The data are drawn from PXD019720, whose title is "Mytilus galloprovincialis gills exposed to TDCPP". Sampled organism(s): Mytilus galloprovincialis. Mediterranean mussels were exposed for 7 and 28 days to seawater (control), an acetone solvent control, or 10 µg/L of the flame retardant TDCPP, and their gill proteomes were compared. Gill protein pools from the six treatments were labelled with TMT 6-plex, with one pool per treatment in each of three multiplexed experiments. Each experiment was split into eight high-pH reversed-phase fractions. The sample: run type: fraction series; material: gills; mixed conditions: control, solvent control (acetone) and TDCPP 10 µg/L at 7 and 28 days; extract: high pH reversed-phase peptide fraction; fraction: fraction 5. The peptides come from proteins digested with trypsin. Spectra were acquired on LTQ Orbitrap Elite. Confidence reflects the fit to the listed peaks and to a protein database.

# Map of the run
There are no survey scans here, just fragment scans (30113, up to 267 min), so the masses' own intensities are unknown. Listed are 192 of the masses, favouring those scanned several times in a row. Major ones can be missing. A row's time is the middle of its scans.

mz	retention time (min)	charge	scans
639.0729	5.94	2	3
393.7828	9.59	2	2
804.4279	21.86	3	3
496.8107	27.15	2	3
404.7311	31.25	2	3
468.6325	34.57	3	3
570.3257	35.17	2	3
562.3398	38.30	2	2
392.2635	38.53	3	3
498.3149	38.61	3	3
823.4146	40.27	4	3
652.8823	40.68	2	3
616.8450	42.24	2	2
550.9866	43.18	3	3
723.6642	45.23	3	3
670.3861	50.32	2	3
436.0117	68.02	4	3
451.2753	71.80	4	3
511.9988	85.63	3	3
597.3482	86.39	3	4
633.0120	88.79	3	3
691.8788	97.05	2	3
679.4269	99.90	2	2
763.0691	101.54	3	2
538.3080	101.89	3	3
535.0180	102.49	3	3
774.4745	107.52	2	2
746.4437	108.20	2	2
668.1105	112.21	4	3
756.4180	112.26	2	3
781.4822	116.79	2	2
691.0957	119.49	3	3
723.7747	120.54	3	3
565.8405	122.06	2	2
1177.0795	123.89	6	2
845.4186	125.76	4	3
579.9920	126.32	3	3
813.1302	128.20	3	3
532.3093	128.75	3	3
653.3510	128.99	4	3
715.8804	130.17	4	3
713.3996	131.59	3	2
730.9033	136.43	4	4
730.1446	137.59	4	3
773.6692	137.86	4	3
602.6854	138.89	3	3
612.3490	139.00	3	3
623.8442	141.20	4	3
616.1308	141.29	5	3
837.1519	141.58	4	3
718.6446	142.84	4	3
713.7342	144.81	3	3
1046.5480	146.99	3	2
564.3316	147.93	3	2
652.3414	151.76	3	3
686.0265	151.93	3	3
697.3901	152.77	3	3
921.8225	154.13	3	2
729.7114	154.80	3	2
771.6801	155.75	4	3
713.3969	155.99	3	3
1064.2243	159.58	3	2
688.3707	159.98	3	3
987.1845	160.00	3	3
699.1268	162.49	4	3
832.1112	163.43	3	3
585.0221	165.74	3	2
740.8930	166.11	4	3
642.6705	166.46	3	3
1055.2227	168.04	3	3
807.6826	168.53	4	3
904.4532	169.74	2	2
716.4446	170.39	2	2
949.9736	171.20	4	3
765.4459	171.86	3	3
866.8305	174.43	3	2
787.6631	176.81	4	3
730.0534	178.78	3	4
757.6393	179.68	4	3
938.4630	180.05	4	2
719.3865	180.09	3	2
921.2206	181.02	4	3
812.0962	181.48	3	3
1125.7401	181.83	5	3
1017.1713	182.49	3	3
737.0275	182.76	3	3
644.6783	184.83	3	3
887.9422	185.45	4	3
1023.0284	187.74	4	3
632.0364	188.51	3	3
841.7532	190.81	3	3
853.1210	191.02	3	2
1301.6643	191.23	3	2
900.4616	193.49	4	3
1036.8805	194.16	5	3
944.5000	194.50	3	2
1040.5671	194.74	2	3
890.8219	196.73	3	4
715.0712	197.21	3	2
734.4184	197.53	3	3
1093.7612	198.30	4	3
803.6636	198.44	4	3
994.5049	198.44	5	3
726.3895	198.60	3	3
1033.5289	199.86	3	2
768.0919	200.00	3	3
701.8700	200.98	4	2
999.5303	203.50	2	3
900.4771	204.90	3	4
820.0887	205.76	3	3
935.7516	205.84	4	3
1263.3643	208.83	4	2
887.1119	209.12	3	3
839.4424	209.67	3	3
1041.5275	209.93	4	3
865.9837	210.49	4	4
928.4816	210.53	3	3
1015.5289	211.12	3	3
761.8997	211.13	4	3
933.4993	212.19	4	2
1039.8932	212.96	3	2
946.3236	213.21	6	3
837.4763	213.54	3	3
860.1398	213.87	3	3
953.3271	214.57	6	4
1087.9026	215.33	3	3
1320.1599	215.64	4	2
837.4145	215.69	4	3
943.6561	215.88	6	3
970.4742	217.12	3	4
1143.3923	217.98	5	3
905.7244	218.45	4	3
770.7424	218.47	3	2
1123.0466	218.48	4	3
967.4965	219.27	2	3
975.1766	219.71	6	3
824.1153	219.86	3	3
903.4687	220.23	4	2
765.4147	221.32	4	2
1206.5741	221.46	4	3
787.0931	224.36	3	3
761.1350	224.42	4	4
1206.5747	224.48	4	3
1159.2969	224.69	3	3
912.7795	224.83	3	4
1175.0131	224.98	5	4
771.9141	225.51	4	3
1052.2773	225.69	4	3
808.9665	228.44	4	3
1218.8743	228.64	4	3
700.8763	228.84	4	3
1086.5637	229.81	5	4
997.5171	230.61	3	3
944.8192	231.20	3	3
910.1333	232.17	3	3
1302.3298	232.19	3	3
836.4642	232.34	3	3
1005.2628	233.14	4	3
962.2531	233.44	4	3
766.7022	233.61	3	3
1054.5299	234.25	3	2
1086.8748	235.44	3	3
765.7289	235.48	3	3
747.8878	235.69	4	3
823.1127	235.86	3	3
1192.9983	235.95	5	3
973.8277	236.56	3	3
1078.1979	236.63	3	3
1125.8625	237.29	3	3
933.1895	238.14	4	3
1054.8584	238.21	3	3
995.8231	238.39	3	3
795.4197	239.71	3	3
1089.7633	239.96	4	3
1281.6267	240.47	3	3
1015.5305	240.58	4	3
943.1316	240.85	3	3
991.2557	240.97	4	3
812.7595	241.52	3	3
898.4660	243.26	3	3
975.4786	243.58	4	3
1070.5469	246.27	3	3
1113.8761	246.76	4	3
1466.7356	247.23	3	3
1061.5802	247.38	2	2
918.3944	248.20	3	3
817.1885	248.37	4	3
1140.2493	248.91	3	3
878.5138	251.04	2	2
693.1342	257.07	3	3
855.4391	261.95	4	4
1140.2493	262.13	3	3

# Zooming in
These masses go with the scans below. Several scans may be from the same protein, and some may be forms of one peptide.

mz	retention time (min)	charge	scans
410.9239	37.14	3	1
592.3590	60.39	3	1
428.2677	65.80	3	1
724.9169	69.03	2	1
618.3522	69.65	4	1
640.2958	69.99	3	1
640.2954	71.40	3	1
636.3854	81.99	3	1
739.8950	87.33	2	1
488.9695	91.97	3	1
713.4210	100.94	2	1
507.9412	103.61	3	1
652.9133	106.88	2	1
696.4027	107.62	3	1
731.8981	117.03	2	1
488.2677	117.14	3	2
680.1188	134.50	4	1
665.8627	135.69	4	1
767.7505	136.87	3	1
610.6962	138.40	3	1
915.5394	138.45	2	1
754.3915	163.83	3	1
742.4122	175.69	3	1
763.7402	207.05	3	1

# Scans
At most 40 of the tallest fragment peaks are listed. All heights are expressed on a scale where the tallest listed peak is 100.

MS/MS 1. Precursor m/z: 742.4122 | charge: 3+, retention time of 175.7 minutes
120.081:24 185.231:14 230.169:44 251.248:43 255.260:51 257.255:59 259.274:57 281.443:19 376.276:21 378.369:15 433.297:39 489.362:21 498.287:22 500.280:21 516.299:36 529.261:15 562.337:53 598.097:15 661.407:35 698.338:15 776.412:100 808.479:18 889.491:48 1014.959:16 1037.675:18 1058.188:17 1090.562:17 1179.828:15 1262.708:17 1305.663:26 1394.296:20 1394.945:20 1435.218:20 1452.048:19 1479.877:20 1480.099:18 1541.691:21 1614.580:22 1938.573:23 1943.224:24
Assignments: [(776.412, "b5"), (562.337, "y3"), (889.491, "b6"), (230.169, "cleaved tag"), (433.297, "y2"), (516.299, "b3"), (661.407, "y4"), (120.081, "imm(F)"), (498.287, "b3-H2O"), (376.276, "y1"), (808.479, "y5"), (1090.562, "b8")]
Possible peptides:
1. [TMT6plex]-AQSPYLSNVDLFVEGK[TMT6plex]	99%
Source protein: NAD(+) kinase (MGAL_10B085767, A0A8B6E512)

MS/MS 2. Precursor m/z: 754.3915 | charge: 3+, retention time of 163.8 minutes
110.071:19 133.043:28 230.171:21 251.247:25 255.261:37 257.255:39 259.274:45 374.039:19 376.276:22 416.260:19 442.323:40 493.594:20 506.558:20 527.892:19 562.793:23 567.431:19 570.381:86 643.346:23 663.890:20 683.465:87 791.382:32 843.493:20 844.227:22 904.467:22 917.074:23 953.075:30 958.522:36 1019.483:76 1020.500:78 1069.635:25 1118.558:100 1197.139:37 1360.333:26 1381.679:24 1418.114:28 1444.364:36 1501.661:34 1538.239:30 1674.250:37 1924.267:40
Assignments: [(1118.558, "y9"), (683.465, "b4"), (570.381, "b3"), (1019.483, "y8"), (442.323, "b2"), (958.522, "b6"), (791.382, "y6"), (133.043, "imm(C(cam))"), (904.467, "y7"), (230.171, "cleaved tag"), (843.493, "b5"), (416.260, "y3")]
Possible peptides:
1. [TMT6plex]-VLQLC[Carbamidomethyl]DNAVDIC[Carbamidomethyl]NTLQR	99%
Source protein: Uncharacterized protein (MGAL_10B076708, A0A8B6G3W0)

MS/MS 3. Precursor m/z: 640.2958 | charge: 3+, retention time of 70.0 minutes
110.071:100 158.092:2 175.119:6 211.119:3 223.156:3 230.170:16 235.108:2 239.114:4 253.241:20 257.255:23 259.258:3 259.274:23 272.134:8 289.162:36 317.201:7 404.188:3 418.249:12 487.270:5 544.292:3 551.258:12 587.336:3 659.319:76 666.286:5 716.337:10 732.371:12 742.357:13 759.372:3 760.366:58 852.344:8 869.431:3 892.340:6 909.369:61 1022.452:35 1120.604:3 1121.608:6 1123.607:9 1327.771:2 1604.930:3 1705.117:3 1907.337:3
Assignments: [(110.071, "imm(H)"), (659.319, "b5"), (909.369, "y8"), (760.366, "b6"), (289.162, "y2"), (1022.452, "y9"), (230.170, "cleaved tag"), (742.357, "b6-H2O"), (732.371, "a6"), (551.258, "y4"), (418.249, "b2"), (852.344, "y7"), (272.134, "y2-NH3"), (317.201, "b1"), (175.119, "y1"), (892.340, "y8-NH3"), (487.270, "b3"), (666.286, "y5"), (239.114, "TH internal"), (404.188, "y3"), (544.292, "b4"), (211.119, "TH-CO internal"), (158.092, "y1-NH3")]
Possible peptides:
1. [TMT6plex]-STS[Dehydrated]GDTHLGGEDFDNR	80%
2. [TMT6plex]-STSGD[Dehydrated]THLGGEDFDNR	5%
The fragments leave the site open.
Source protein: Heat shock 70kDa protein 1/8 (MGAL_10B072421, A0A8B6E734)

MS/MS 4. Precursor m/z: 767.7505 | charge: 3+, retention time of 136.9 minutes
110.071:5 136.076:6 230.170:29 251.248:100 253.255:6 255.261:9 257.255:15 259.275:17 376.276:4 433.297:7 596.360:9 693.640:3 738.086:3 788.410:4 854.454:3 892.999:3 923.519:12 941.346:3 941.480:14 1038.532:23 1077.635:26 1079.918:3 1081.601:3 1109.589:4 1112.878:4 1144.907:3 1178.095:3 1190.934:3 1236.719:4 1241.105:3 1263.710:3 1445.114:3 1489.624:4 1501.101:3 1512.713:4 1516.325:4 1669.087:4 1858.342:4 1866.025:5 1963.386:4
Assignments: [(230.170, "cleaved tag"), (1077.635, "b5"), (1038.532, "y7"), (941.480, "y6"), (596.360, "y3"), (433.297, "y2"), (136.076, "imm(Y)"), (376.276, "y1"), (1263.710, "b6"), (854.454, "y5")]
Possible peptides:
1. [TMT6plex]-FK[TMT6plex]VEDWPSEEYGK[TMT6plex]	99%
Source protein: Actin-modulator (MGAL_10B002664, A0A8B6D0L8)

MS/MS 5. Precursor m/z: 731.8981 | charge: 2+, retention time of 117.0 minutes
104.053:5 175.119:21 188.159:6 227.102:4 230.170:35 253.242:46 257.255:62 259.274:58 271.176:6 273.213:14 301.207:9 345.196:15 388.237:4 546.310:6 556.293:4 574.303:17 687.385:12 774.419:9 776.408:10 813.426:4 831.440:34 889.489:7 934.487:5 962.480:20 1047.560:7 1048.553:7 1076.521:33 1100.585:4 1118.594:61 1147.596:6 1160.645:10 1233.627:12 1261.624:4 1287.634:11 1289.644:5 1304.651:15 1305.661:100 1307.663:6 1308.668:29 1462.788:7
Assignments: [(1118.594, "y11"), (230.170, "cleaved tag"), (831.440, "b7"), (1076.521, "b9"), (175.119, "y1"), (962.480, "b8"), (574.303, "b4"), (345.196, "b1"), (687.385, "b5"), (776.408, "y7"), (774.419, "b6"), (1462.788, "precursor"), (889.489, "y8"), (1047.560, "y10"), (271.176, "y2-NH3"), (546.310, "a4"), (104.053, "imm(M)"), (934.487, "a8"), (388.237, "a2"), (813.426, "b7-H2O"), (1100.585, "y11-H2O"), (556.293, "b4-H2O")]
Possible peptides:
1. [TMT6plex]-DAGTISGMNVLR	99%
Source protein: Heat shock 70kDa protein 1/8 (MGAL_10B072421, A0A8B6E734)

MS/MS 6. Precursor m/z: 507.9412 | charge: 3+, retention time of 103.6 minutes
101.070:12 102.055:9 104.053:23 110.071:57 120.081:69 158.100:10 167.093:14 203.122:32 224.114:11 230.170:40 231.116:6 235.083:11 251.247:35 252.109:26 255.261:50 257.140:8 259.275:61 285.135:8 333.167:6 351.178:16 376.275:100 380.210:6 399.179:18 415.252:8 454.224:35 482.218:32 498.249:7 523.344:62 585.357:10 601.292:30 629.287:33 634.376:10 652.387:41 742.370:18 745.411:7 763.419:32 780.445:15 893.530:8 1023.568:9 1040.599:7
Assignments: [(376.275, "y1"), (120.081, "imm(F)"), (523.344, "y2"), (110.071, "imm(H)"), (652.387, "y3"), (230.170, "cleaved tag"), (454.224, "a4"), (629.287, "b5"), (763.419, "y4-NH3"), (482.218, "b4"), (203.122, "a2"), (601.292, "a5"), (252.109, "NH internal"), (104.053, "imm(M)"), (742.370, "b6"), (399.179, "NHF internal"), (351.178, "VNH internal"), (780.445, "y4"), (101.070, "imm(Q)"), (224.114, "NH-CO internal"), (634.376, "y3-H2O"), (1023.568, "y6-NH3"), (102.055, "imm(E)"), (257.140, "HF-CO internal"), (893.530, "y5"), (285.135, "HF internal"), (1040.599, "y6"), (498.249, "VNHF internal"), (231.116, "b2")]
Possible peptides:
1. MVNHFIQEFK[TMT6plex]	99%
Source protein: Heat shock 70kDa protein 1/8 (MGAL_10B072421, A0A8B6E734)

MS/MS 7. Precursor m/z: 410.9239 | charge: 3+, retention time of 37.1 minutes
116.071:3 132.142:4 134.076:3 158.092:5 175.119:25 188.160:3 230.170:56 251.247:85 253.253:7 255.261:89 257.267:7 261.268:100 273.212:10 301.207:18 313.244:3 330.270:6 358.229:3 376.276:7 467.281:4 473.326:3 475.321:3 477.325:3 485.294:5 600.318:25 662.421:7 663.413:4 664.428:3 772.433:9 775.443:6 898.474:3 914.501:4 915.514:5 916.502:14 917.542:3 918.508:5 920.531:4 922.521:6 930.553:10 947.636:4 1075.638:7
Assignments: [(230.170, "cleaved tag"), (175.119, "y1"), (600.318, "b4"), (301.207, "b1"), (273.212, "a1"), (930.553, "y6"), (158.092, "y1-NH3"), (485.294, "b3"), (467.281, "b3-H2O")]
Possible peptides:
1. [TMT6plex]-APSDK[TMT6plex]VR	90%
Source protein: DUF4476 domain-containing protein (MGAL_10B066560, A0A8B6H7A5)

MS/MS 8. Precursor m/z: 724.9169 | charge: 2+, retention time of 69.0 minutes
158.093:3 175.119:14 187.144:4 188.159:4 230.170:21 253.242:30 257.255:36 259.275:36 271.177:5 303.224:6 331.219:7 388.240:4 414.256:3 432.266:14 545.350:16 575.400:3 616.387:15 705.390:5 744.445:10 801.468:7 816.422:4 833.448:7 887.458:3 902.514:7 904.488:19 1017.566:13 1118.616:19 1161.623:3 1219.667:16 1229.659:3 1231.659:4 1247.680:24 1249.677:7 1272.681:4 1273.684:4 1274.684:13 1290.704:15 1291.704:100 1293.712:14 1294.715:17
Assignments: [(230.170, "cleaved tag"), (1118.616, "y7"), (904.488, "y5"), (545.350, "b3"), (432.266, "b2"), (1017.566, "y6"), (744.445, "y4"), (331.219, "b1"), (303.224, "a1"), (705.390, "b4"), (887.458, "y5-NH3"), (414.256, "b2-H2O")]
Possible peptides:
1. [TMT6plex]-TTLC[Carbamidomethyl]RDPK[TMT6plex]	55%
Source protein: BTB domain-containing protein (MGAL_10B073227, A0A8B6F4H0), if the peptide is right

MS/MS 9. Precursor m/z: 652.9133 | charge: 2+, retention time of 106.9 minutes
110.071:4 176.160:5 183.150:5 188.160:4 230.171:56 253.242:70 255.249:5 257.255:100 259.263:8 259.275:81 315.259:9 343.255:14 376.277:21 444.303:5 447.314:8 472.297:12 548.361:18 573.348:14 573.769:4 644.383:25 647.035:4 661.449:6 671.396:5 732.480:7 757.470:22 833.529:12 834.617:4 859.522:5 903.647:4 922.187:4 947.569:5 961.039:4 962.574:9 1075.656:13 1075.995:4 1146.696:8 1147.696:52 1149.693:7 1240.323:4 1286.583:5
Assignments: [(230.171, "cleaved tag"), (644.383, "b4"), (757.470, "b5"), (376.277, "y1"), (548.361, "y3"), (343.255, "b1"), (573.348, "b3"), (472.297, "b2"), (833.529, "y6"), (962.574, "y7"), (315.259, "a1"), (447.314, "y2"), (732.480, "y5"), (661.449, "y4"), (444.303, "a2")]
Possible peptides:
1. [TMT6plex]-LETAITAK[TMT6plex]	99%
Source protein: Diaphanous 2 (MGAL_10B076882, A0A8B6H362)

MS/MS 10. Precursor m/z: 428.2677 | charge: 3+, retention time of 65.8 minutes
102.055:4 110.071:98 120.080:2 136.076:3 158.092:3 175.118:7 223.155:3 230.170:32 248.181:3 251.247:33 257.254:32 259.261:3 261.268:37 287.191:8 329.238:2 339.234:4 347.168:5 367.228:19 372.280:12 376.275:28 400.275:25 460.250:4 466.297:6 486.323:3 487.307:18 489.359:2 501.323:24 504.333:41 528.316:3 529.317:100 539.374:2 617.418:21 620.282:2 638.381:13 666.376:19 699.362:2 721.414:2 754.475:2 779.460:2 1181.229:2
Assignments: [(529.317, "b3"), (110.071, "imm(H)"), (504.333, "y2"), (230.170, "cleaved tag"), (376.275, "y1"), (400.275, "b2"), (501.323, "a3"), (617.418, "y3"), (666.376, "b4"), (487.307, "y2-NH3"), (638.381, "a4"), (372.280, "a2"), (287.191, "b1"), (102.055, "imm(E)"), (486.323, "y2-H2O"), (779.460, "b5"), (754.475, "y4")]
Possible peptides:
1. [TMT6plex]-GLEHLQK[TMT6plex]	99%
Source protein: VWFA domain-containing protein (MGAL_10B018349, A0A8B6BZC7)

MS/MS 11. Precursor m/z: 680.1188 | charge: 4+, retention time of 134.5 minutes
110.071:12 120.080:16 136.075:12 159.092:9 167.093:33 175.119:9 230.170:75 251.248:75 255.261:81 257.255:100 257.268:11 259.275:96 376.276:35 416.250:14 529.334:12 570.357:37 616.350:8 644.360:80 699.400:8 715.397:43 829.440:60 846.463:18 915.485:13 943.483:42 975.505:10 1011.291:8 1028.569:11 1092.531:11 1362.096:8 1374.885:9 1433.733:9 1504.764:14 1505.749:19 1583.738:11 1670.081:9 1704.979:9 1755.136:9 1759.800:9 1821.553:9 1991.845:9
Assignments: [(644.360, "b3"), (230.170, "cleaved tag"), (829.440, "b5"), (715.397, "b4"), (943.483, "b6"), (570.357, "y2"), (376.276, "y1"), (846.463, "y4"), (120.080, "imm(F)"), (416.250, "b1"), (915.485, "a6"), (110.071, "imm(H)"), (529.334, "b2"), (975.505, "y5"), (159.092, "imm(W)"), (699.400, "y3"), (616.350, "EK[TMT6plex]E internal")]
Possible peptides:
1. [TMT6plex]-WLDANNLAEK[TMT6plex]EEFEH[Carbamidomethyl]K[TMT6plex]	75%
Source protein: Heat shock 70kDa protein 1/8 (MGAL_10B072421, A0A8B6E734), if the peptide is right

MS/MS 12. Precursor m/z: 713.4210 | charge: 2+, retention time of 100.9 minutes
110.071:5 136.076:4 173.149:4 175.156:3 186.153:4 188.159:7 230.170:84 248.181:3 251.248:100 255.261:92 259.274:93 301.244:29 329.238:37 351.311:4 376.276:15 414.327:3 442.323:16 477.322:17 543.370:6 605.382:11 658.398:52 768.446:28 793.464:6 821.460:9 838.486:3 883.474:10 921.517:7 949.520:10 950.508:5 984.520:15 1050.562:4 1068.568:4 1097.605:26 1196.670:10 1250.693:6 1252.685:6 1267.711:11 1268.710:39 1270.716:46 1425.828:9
Assignments: [(230.170, "cleaved tag"), (658.398, "b4"), (329.238, "b1"), (301.244, "a1"), (768.446, "y4"), (1097.605, "y7"), (477.322, "y2"), (442.323, "b2"), (984.520, "y6"), (376.276, "y1"), (605.382, "y3"), (949.520, "b6"), (883.474, "y5"), (1425.828, "precursor"), (821.460, "b5"), (543.370, "b3"), (793.464, "a5"), (136.076, "imm(Y)"), (1050.562, "b7"), (414.327, "a2")]
Possible peptides:
1. [TMT6plex]-VLTDYQTK[TMT6plex]	99%
Source protein: DUF4476 domain-containing protein (MGAL_10B066560, A0A8B6H7A5)

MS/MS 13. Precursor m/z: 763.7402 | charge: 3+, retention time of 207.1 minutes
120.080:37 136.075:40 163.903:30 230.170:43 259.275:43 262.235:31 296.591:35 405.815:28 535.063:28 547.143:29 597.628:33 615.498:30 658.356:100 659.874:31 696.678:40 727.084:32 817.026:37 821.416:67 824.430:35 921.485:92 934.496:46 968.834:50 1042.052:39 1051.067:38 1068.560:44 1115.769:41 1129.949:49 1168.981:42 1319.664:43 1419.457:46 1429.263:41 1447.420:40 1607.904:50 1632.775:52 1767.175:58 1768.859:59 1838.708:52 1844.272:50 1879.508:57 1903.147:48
Assignments: [(658.356, "b4"), (921.485, "y6"), (821.416, "b5"), (934.496, "b6"), (1068.560, "y7"), (230.170, "cleaved tag"), (136.075, "imm(Y)"), (120.080, "imm(F)"), (824.430, "y5")]
Possible peptides:
1. [TMT6plex]-LGEEYILSSFPFEDGK[TMT6plex]	90%
Source protein: DUF4476 domain-containing protein (MGAL_10B066560, A0A8B6H7A5)

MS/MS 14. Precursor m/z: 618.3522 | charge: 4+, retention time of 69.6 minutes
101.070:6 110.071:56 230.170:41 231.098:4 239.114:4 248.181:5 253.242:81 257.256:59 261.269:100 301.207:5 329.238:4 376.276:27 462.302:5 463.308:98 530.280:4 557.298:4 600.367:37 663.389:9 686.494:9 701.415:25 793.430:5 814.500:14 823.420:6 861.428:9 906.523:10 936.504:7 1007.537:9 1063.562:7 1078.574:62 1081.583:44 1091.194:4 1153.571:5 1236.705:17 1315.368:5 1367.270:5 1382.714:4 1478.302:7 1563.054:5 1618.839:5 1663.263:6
Assignments: [(463.308, "y2"), (110.071, "imm(H)"), (230.170, "cleaved tag"), (600.367, "y3"), (376.276, "y1"), (701.415, "y4"), (814.500, "y5"), (686.494, "b2"), (101.070, "imm(Q)"), (793.430, "b10 2+"), (329.238, "b1")]
Possible peptides:
1. [TMT6plex]-VK[TMT6plex]PDNNTQTEALTHSK[TMT6plex]	99%
Source protein: VWFA domain-containing protein (MGAL_10B018349, A0A8B6BZC7)

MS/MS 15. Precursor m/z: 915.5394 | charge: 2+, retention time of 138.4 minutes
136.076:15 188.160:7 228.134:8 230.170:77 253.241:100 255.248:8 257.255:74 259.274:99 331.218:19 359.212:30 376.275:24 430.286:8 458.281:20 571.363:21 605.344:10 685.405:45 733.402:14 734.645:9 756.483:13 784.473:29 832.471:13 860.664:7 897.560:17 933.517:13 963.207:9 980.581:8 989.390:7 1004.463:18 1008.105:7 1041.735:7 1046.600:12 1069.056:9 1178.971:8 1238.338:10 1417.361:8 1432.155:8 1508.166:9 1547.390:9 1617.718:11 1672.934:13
Assignments: [(230.170, "cleaved tag"), (685.405, "b4"), (359.212, "b1"), (784.473, "b5"), (376.275, "y1"), (571.363, "b3"), (458.281, "b2"), (331.218, "a1"), (897.560, "b6"), (733.402, "y4"), (832.471, "y5"), (933.517, "y6"), (756.483, "a5"), (1046.600, "y7"), (605.344, "y3"), (430.286, "a2")]
Possible peptides:
1. [TMT6plex]-EVLNVITVQNDK[TMT6plex]	99%
Source protein: DUF4476 domain-containing protein (MGAL_10B066560, A0A8B6H7A5)

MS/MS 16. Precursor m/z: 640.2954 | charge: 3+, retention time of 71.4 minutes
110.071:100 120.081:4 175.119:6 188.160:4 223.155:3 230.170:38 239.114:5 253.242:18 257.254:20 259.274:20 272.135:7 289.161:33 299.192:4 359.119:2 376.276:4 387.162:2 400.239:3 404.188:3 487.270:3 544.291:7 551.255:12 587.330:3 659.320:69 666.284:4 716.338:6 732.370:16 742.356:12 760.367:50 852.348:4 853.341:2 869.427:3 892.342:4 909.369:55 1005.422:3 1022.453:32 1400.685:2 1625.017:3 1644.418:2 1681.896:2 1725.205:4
Assignments: [(110.071, "imm(H)"), (659.320, "b5"), (909.369, "y8"), (760.367, "b6"), (230.170, "cleaved tag"), (289.161, "y2"), (1022.453, "y9"), (732.370, "a6"), (551.255, "y4"), (742.356, "b6-H2O"), (272.135, "y2-NH3"), (544.291, "b4"), (175.119, "y1"), (239.114, "TH internal"), (666.284, "y5"), (892.342, "y8-NH3"), (852.348, "y7"), (120.081, "imm(F)"), (299.192, "b1"), (487.270, "b3"), (400.239, "b2"), (1005.422, "y9-NH3"), (404.188, "y3"), (359.119, "GGED internal"), (387.162, "y3-NH3")]
Possible peptides:
1. [TMT6plex]-S[Dehydrated]TSGDTHLGGEDFDNR	65%
2. [TMT6plex]-ST[Dehydrated]SGDTHLGGEDFDNR	10%
3. [TMT6plex]-STS[Dehydrated]GDTHLGGEDFDNR	10%
The fragments leave the site open.
Source protein: Heat shock 70kDa protein 1/8 (MGAL_10B072421, A0A8B6E734)

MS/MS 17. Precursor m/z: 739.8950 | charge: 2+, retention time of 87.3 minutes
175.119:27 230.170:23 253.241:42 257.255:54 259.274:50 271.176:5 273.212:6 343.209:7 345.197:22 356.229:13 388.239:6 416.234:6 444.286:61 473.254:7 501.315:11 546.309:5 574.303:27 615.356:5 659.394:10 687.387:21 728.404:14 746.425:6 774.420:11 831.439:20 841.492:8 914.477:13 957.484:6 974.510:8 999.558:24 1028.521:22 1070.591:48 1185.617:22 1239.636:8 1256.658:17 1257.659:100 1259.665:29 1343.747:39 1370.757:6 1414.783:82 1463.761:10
Against scan 5, the neutral mass is about 15.99 Da heavier. Shared peaks include scan 5's b1, b4, b5, b6, b7 and y1.
Assignments: [(1070.591, "y11-CH4SO"), (175.119, "y1"), (574.303, "b4"), (999.558, "y10-CH4SO"), (230.170, "cleaved tag"), (345.197, "b1"), (1028.521, "b9-CH4SO"), (687.387, "b5"), (831.439, "b7"), (728.404, "y7-CH4SO"), (914.477, "b8-CH4SO"), (501.315, "y4"), (774.420, "b6"), (659.394, "a5"), (841.492, "y8-CH4SO"), (473.254, "b3"), (416.234, "b2"), (388.239, "a2"), (746.425, "a6"), (271.176, "y2-NH3"), (546.309, "a4")]
Possible peptides:
1. [TMT6plex]-DAGTISGM[Oxidation]NVLR	99%
Source protein: Heat shock 70kDa protein 1/8 (MGAL_10B072421, A0A8B6E734)

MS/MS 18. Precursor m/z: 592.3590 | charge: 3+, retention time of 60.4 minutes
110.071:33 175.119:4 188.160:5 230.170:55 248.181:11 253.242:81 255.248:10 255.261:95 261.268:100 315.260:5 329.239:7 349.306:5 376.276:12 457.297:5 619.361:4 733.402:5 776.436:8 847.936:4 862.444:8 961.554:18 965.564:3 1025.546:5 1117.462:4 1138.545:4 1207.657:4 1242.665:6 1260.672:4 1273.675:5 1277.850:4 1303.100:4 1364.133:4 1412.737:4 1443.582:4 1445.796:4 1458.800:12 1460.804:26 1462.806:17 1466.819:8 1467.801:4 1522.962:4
Assignments: [(230.170, "cleaved tag"), (376.276, "y1"), (862.444, "y5"), (329.239, "b1"), (733.402, "y4"), (457.297, "b2"), (619.361, "y3")]
Possible peptides:
1. [TMT6plex]-VQK[TMT6plex]VENQDK[TMT6plex]	90%
Source protein: Protein phosphatase inhibitor 2 (MGAL_10B050903, A0A8B6HFA5)

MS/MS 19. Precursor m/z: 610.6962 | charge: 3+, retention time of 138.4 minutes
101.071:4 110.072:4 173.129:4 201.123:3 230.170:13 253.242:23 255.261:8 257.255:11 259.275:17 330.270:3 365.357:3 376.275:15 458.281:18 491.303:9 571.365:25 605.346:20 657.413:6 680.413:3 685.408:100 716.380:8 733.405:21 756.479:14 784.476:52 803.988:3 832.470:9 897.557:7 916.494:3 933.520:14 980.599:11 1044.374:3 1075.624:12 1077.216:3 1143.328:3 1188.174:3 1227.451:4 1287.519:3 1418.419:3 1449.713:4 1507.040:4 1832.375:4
The same neutral mass as scan 15, in a different charge state and at about the same time. Recurring here: that scan's b4, b5, b6, y1, y3, y4, y5 and y6.
Assignments: [(685.408, "b4"), (784.476, "b5"), (571.365, "b3"), (733.405, "y4"), (605.346, "y3"), (458.281, "b2"), (376.275, "y1"), (933.520, "y6"), (756.479, "a5"), (230.170, "cleaved tag"), (980.599, "b7-H2O"), (491.303, "y2"), (832.470, "y5"), (716.380, "y4-NH3"), (897.557, "b6"), (657.413, "a4"), (173.129, "TV-CO internal"), (101.071, "imm(Q)"), (201.123, "TV internal"), (916.494, "y6-NH3")]
Possible peptides:
1. [TMT6plex]-EVLNVITVQNDK[TMT6plex]	99%
Source protein: DUF4476 domain-containing protein (MGAL_10B066560, A0A8B6H7A5)

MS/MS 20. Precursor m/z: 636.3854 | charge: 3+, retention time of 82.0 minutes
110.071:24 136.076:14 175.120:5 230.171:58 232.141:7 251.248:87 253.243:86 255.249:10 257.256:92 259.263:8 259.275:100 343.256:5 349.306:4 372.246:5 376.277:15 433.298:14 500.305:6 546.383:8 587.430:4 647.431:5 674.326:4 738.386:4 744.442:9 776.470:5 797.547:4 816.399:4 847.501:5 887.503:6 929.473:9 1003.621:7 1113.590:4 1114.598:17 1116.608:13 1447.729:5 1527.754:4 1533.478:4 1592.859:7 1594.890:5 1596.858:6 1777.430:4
Assignments: [(230.171, "cleaved tag"), (376.277, "y1"), (433.298, "y2"), (546.383, "y3"), (1003.621, "b5"), (887.503, "y6-NH3"), (647.431, "y4"), (776.470, "y5"), (587.430, "b1")]
Possible peptides:
1. [TMT6plex]-K[TMT6plex]ITSDQETLGK[TMT6plex]	90%
Source protein: Methyltransferase FkbM domain-containing protein (MGAL_10B030507, A0A8B6GAS4)

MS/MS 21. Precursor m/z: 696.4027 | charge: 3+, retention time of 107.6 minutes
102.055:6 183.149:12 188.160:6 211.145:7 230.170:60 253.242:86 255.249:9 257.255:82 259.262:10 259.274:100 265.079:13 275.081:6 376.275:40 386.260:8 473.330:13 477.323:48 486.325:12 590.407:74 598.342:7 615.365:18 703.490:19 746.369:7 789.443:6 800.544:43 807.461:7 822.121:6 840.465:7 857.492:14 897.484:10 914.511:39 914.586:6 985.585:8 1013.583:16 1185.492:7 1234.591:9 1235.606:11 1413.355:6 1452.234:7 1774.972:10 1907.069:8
Assignments: [(590.407, "y3"), (230.170, "cleaved tag"), (477.323, "y2"), (800.544, "y5"), (376.275, "y1"), (914.511, "b6"), (703.490, "y4"), (615.365, "b3"), (1013.583, "b7"), (857.492, "b5"), (486.325, "b2"), (183.149, "PI-CO internal"), (897.484, "b6-NH3"), (985.585, "a7"), (598.342, "b3-NH3"), (211.145, "PI internal"), (840.465, "b5-NH3"), (914.586, "y6"), (275.081, "C[Carbamidomethyl]N internal"), (102.055, "imm(E)")]
Possible peptides:
1. QK[TMT6plex]ELEGVC[Carbamidomethyl]NPIITK[TMT6plex]	99%
Source protein: Heat shock 70kDa protein 1/8 (MGAL_10B072421, A0A8B6E734)

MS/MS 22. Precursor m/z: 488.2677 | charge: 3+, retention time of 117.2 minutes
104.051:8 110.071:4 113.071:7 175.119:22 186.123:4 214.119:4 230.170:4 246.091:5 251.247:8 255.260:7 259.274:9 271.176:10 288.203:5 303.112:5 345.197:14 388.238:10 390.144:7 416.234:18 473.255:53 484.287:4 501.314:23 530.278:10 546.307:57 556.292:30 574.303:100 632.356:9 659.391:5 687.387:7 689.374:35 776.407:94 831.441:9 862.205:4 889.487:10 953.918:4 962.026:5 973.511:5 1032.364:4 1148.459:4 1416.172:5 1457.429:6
Same neutral mass as scan 5, in a different charge state and at about the same time. Recurring here: scan 5's b1, b4, b5, b7, y1, y7 and y8.
Assignments: [(574.303, "b4"), (776.407, "y7"), (546.307, "a4"), (473.255, "b3"), (689.374, "y6"), (556.292, "b4-H2O"), (501.314, "y4"), (175.119, "y1"), (416.234, "b2"), (345.197, "b1"), (388.238, "a2"), (271.176, "y2-NH3"), (889.487, "y8"), (632.356, "y5"), (831.441, "b7"), (104.051, "imm(M)"), (687.387, "b5"), (390.144, "SGMN internal"), (973.511, "y9-NH3"), (246.091, "MN internal"), (288.203, "y2"), (659.391, "a5"), (303.112, "GMN internal"), (230.170, "cleaved tag"), (484.287, "y4-NH3"), (186.123, "NV-CO internal"), (214.119, "NV internal")]
Possible peptides:
1. [TMT6plex]-DAGTISGMNVLR	99%
Source protein: Heat shock 70kDa protein 1/8 (MGAL_10B072421, A0A8B6E734)

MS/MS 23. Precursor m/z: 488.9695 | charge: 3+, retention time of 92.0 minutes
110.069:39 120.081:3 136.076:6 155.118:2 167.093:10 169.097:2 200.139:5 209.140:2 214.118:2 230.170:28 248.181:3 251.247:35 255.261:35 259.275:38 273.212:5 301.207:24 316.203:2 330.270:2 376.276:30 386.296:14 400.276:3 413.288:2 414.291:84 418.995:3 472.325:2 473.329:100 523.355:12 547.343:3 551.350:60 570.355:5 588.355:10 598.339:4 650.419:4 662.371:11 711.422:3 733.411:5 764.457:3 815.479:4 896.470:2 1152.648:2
Assignments: [(473.329, "y2"), (414.291, "b2"), (551.350, "b3"), (110.069, "imm(H)"), (376.276, "y1"), (230.170, "cleaved tag"), (301.207, "b1"), (386.296, "a2"), (523.355, "a3"), (588.355, "y3"), (273.212, "a1"), (650.419, "b4"), (815.479, "y5"), (764.457, "b5"), (214.118, "VN internal")]
Possible peptides:
1. [TMT6plex]-AIHVNIDPK[TMT6plex]	99%
Source protein: Electron transfer flavoprotein subunit beta (MGAL_10B014513, A0A8B6FWX7)

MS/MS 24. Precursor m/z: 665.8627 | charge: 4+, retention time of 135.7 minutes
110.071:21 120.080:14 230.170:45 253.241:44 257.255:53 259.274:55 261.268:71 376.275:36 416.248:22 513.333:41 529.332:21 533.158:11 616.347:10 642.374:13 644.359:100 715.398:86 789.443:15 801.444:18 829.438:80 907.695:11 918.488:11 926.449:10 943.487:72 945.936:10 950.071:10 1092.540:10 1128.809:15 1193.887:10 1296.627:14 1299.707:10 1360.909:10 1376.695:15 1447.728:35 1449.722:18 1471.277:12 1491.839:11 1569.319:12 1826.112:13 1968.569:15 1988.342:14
Assignments: [(644.359, "b3"), (715.398, "b4"), (829.438, "b5"), (943.487, "b6"), (230.170, "cleaved tag"), (513.333, "y2"), (376.275, "y1"), (416.248, "b1"), (529.332, "b2"), (110.071, "imm(H)"), (801.444, "a5"), (789.443, "y4"), (120.080, "imm(F)"), (642.374, "y3"), (918.488, "y5"), (616.347, "EK[TMT6plex]E internal"), (926.449, "b6-NH3")]
Possible peptides:
1. [TMT6plex]-WLDANNLAEK[TMT6plex]EEFEHK[TMT6plex]	99%
Source protein: Heat shock 70kDa protein 1/8 (MGAL_10B072421, A0A8B6E734)

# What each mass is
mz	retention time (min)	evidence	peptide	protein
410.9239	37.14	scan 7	[TMT6plex]-APSDK[TMT6plex]VR	DUF4476 domain-containing protein (A0A8B6H7A5)
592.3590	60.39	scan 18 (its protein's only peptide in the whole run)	[TMT6plex]-VQK[TMT6plex]VENQDK[TMT6plex]	Protein phosphatase inhibitor 2 (A0A8B6HFA5) (rests on one peptide)
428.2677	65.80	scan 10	[TMT6plex]-GLEHLQK[TMT6plex]	VWFA domain-containing protein (A0A8B6BZC7)
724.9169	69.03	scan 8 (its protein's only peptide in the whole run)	[TMT6plex]-TTLC[Carbamidomethyl]RDPK[TMT6plex] (uncertain)	BTB domain-containing protein (A0A8B6F4H0), if the peptide is right (rests on one peptide)
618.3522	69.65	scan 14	[TMT6plex]-VK[TMT6plex]PDNNTQTEALTHSK[TMT6plex]	VWFA domain-containing protein (A0A8B6BZC7)
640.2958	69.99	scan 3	[TMT6plex]-STS[Dehydrated]GDTHLGGEDFDNR (site uncertain)	Heat shock 70kDa protein 1/8 (A0A8B6E734)
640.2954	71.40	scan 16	[TMT6plex]-S[Dehydrated]TSGDTHLGGEDFDNR (site uncertain)	Heat shock 70kDa protein 1/8 (A0A8B6E734)
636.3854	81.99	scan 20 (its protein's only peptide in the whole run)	[TMT6plex]-K[TMT6plex]ITSDQETLGK[TMT6plex]	Methyltransferase FkbM domain-containing protein (A0A8B6GAS4) (rests on one peptide)
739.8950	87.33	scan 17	[TMT6plex]-DAGTISGM[Oxidation]NVLR	Heat shock 70kDa protein 1/8 (A0A8B6E734)
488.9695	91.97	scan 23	[TMT6plex]-AIHVNIDPK[TMT6plex]	Electron transfer flavoprotein subunit beta (A0A8B6FWX7)
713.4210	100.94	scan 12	[TMT6plex]-VLTDYQTK[TMT6plex]	DUF4476 domain-containing protein (A0A8B6H7A5)
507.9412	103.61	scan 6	MVNHFIQEFK[TMT6plex]	Heat shock 70kDa protein 1/8 (A0A8B6E734)
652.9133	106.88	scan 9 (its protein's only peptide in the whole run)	[TMT6plex]-LETAITAK[TMT6plex]	Diaphanous 2 (A0A8B6H362) (rests on one peptide)
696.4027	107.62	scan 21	QK[TMT6plex]ELEGVC[Carbamidomethyl]NPIITK[TMT6plex]	Heat shock 70kDa protein 1/8 (A0A8B6E734)
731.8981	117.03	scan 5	[TMT6plex]-DAGTISGMNVLR	Heat shock 70kDa protein 1/8 (A0A8B6E734)
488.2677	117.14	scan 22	[TMT6plex]-DAGTISGMNVLR	Heat shock 70kDa protein 1/8 (A0A8B6E734)
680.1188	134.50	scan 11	[TMT6plex]-WLDANNLAEK[TMT6plex]EEFEH[Carbamidomethyl]K[TMT6plex] (uncertain)	Heat shock 70kDa protein 1/8 (A0A8B6E734), if the peptide is right
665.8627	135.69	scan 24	[TMT6plex]-WLDANNLAEK[TMT6plex]EEFEHK[TMT6plex]	Heat shock 70kDa protein 1/8 (A0A8B6E734)
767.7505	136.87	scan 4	[TMT6plex]-FK[TMT6plex]VEDWPSEEYGK[TMT6plex]	Actin-modulator (A0A8B6D0L8)
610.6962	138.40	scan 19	[TMT6plex]-EVLNVITVQNDK[TMT6plex]	DUF4476 domain-containing protein (A0A8B6H7A5)
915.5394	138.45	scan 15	[TMT6plex]-EVLNVITVQNDK[TMT6plex]	DUF4476 domain-containing protein (A0A8B6H7A5)
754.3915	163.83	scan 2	[TMT6plex]-VLQLC[Carbamidomethyl]DNAVDIC[Carbamidomethyl]NTLQR	Uncharacterized protein (A0A8B6G3W0)
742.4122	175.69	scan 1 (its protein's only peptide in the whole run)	[TMT6plex]-AQSPYLSNVDLFVEGK[TMT6plex]	NAD(+) kinase (A0A8B6E512) (rests on one peptide)
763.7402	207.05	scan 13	[TMT6plex]-LGEEYILSSFPFEDGK[TMT6plex]	DUF4476 domain-containing protein (A0A8B6H7A5)

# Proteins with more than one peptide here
- Scans 3, 5, 6, 16, 17, 21, 22 and 24: 5 peptides of Heat shock 70kDa protein 1/8 (MGAL_10B072421, A0A8B6E734). These scans cover residues 161-172, 222-247 and 581-610 of its 654 residues. Scan 11 may belong here too.
- Scans 7, 12, 13, 15 and 19: 4 peptides of DUF4476 domain-containing protein (MGAL_10B066560, A0A8B6H7A5). These scans cover residues 53-59, 78-89 and 99-122 of its 258 residues.
- Scans 10 and 14: 2 peptides of VWFA domain-containing protein (MGAL_10B018349, A0A8B6BZC7). These scans cover residues 461-476 and 721-727 of its 1205 residues.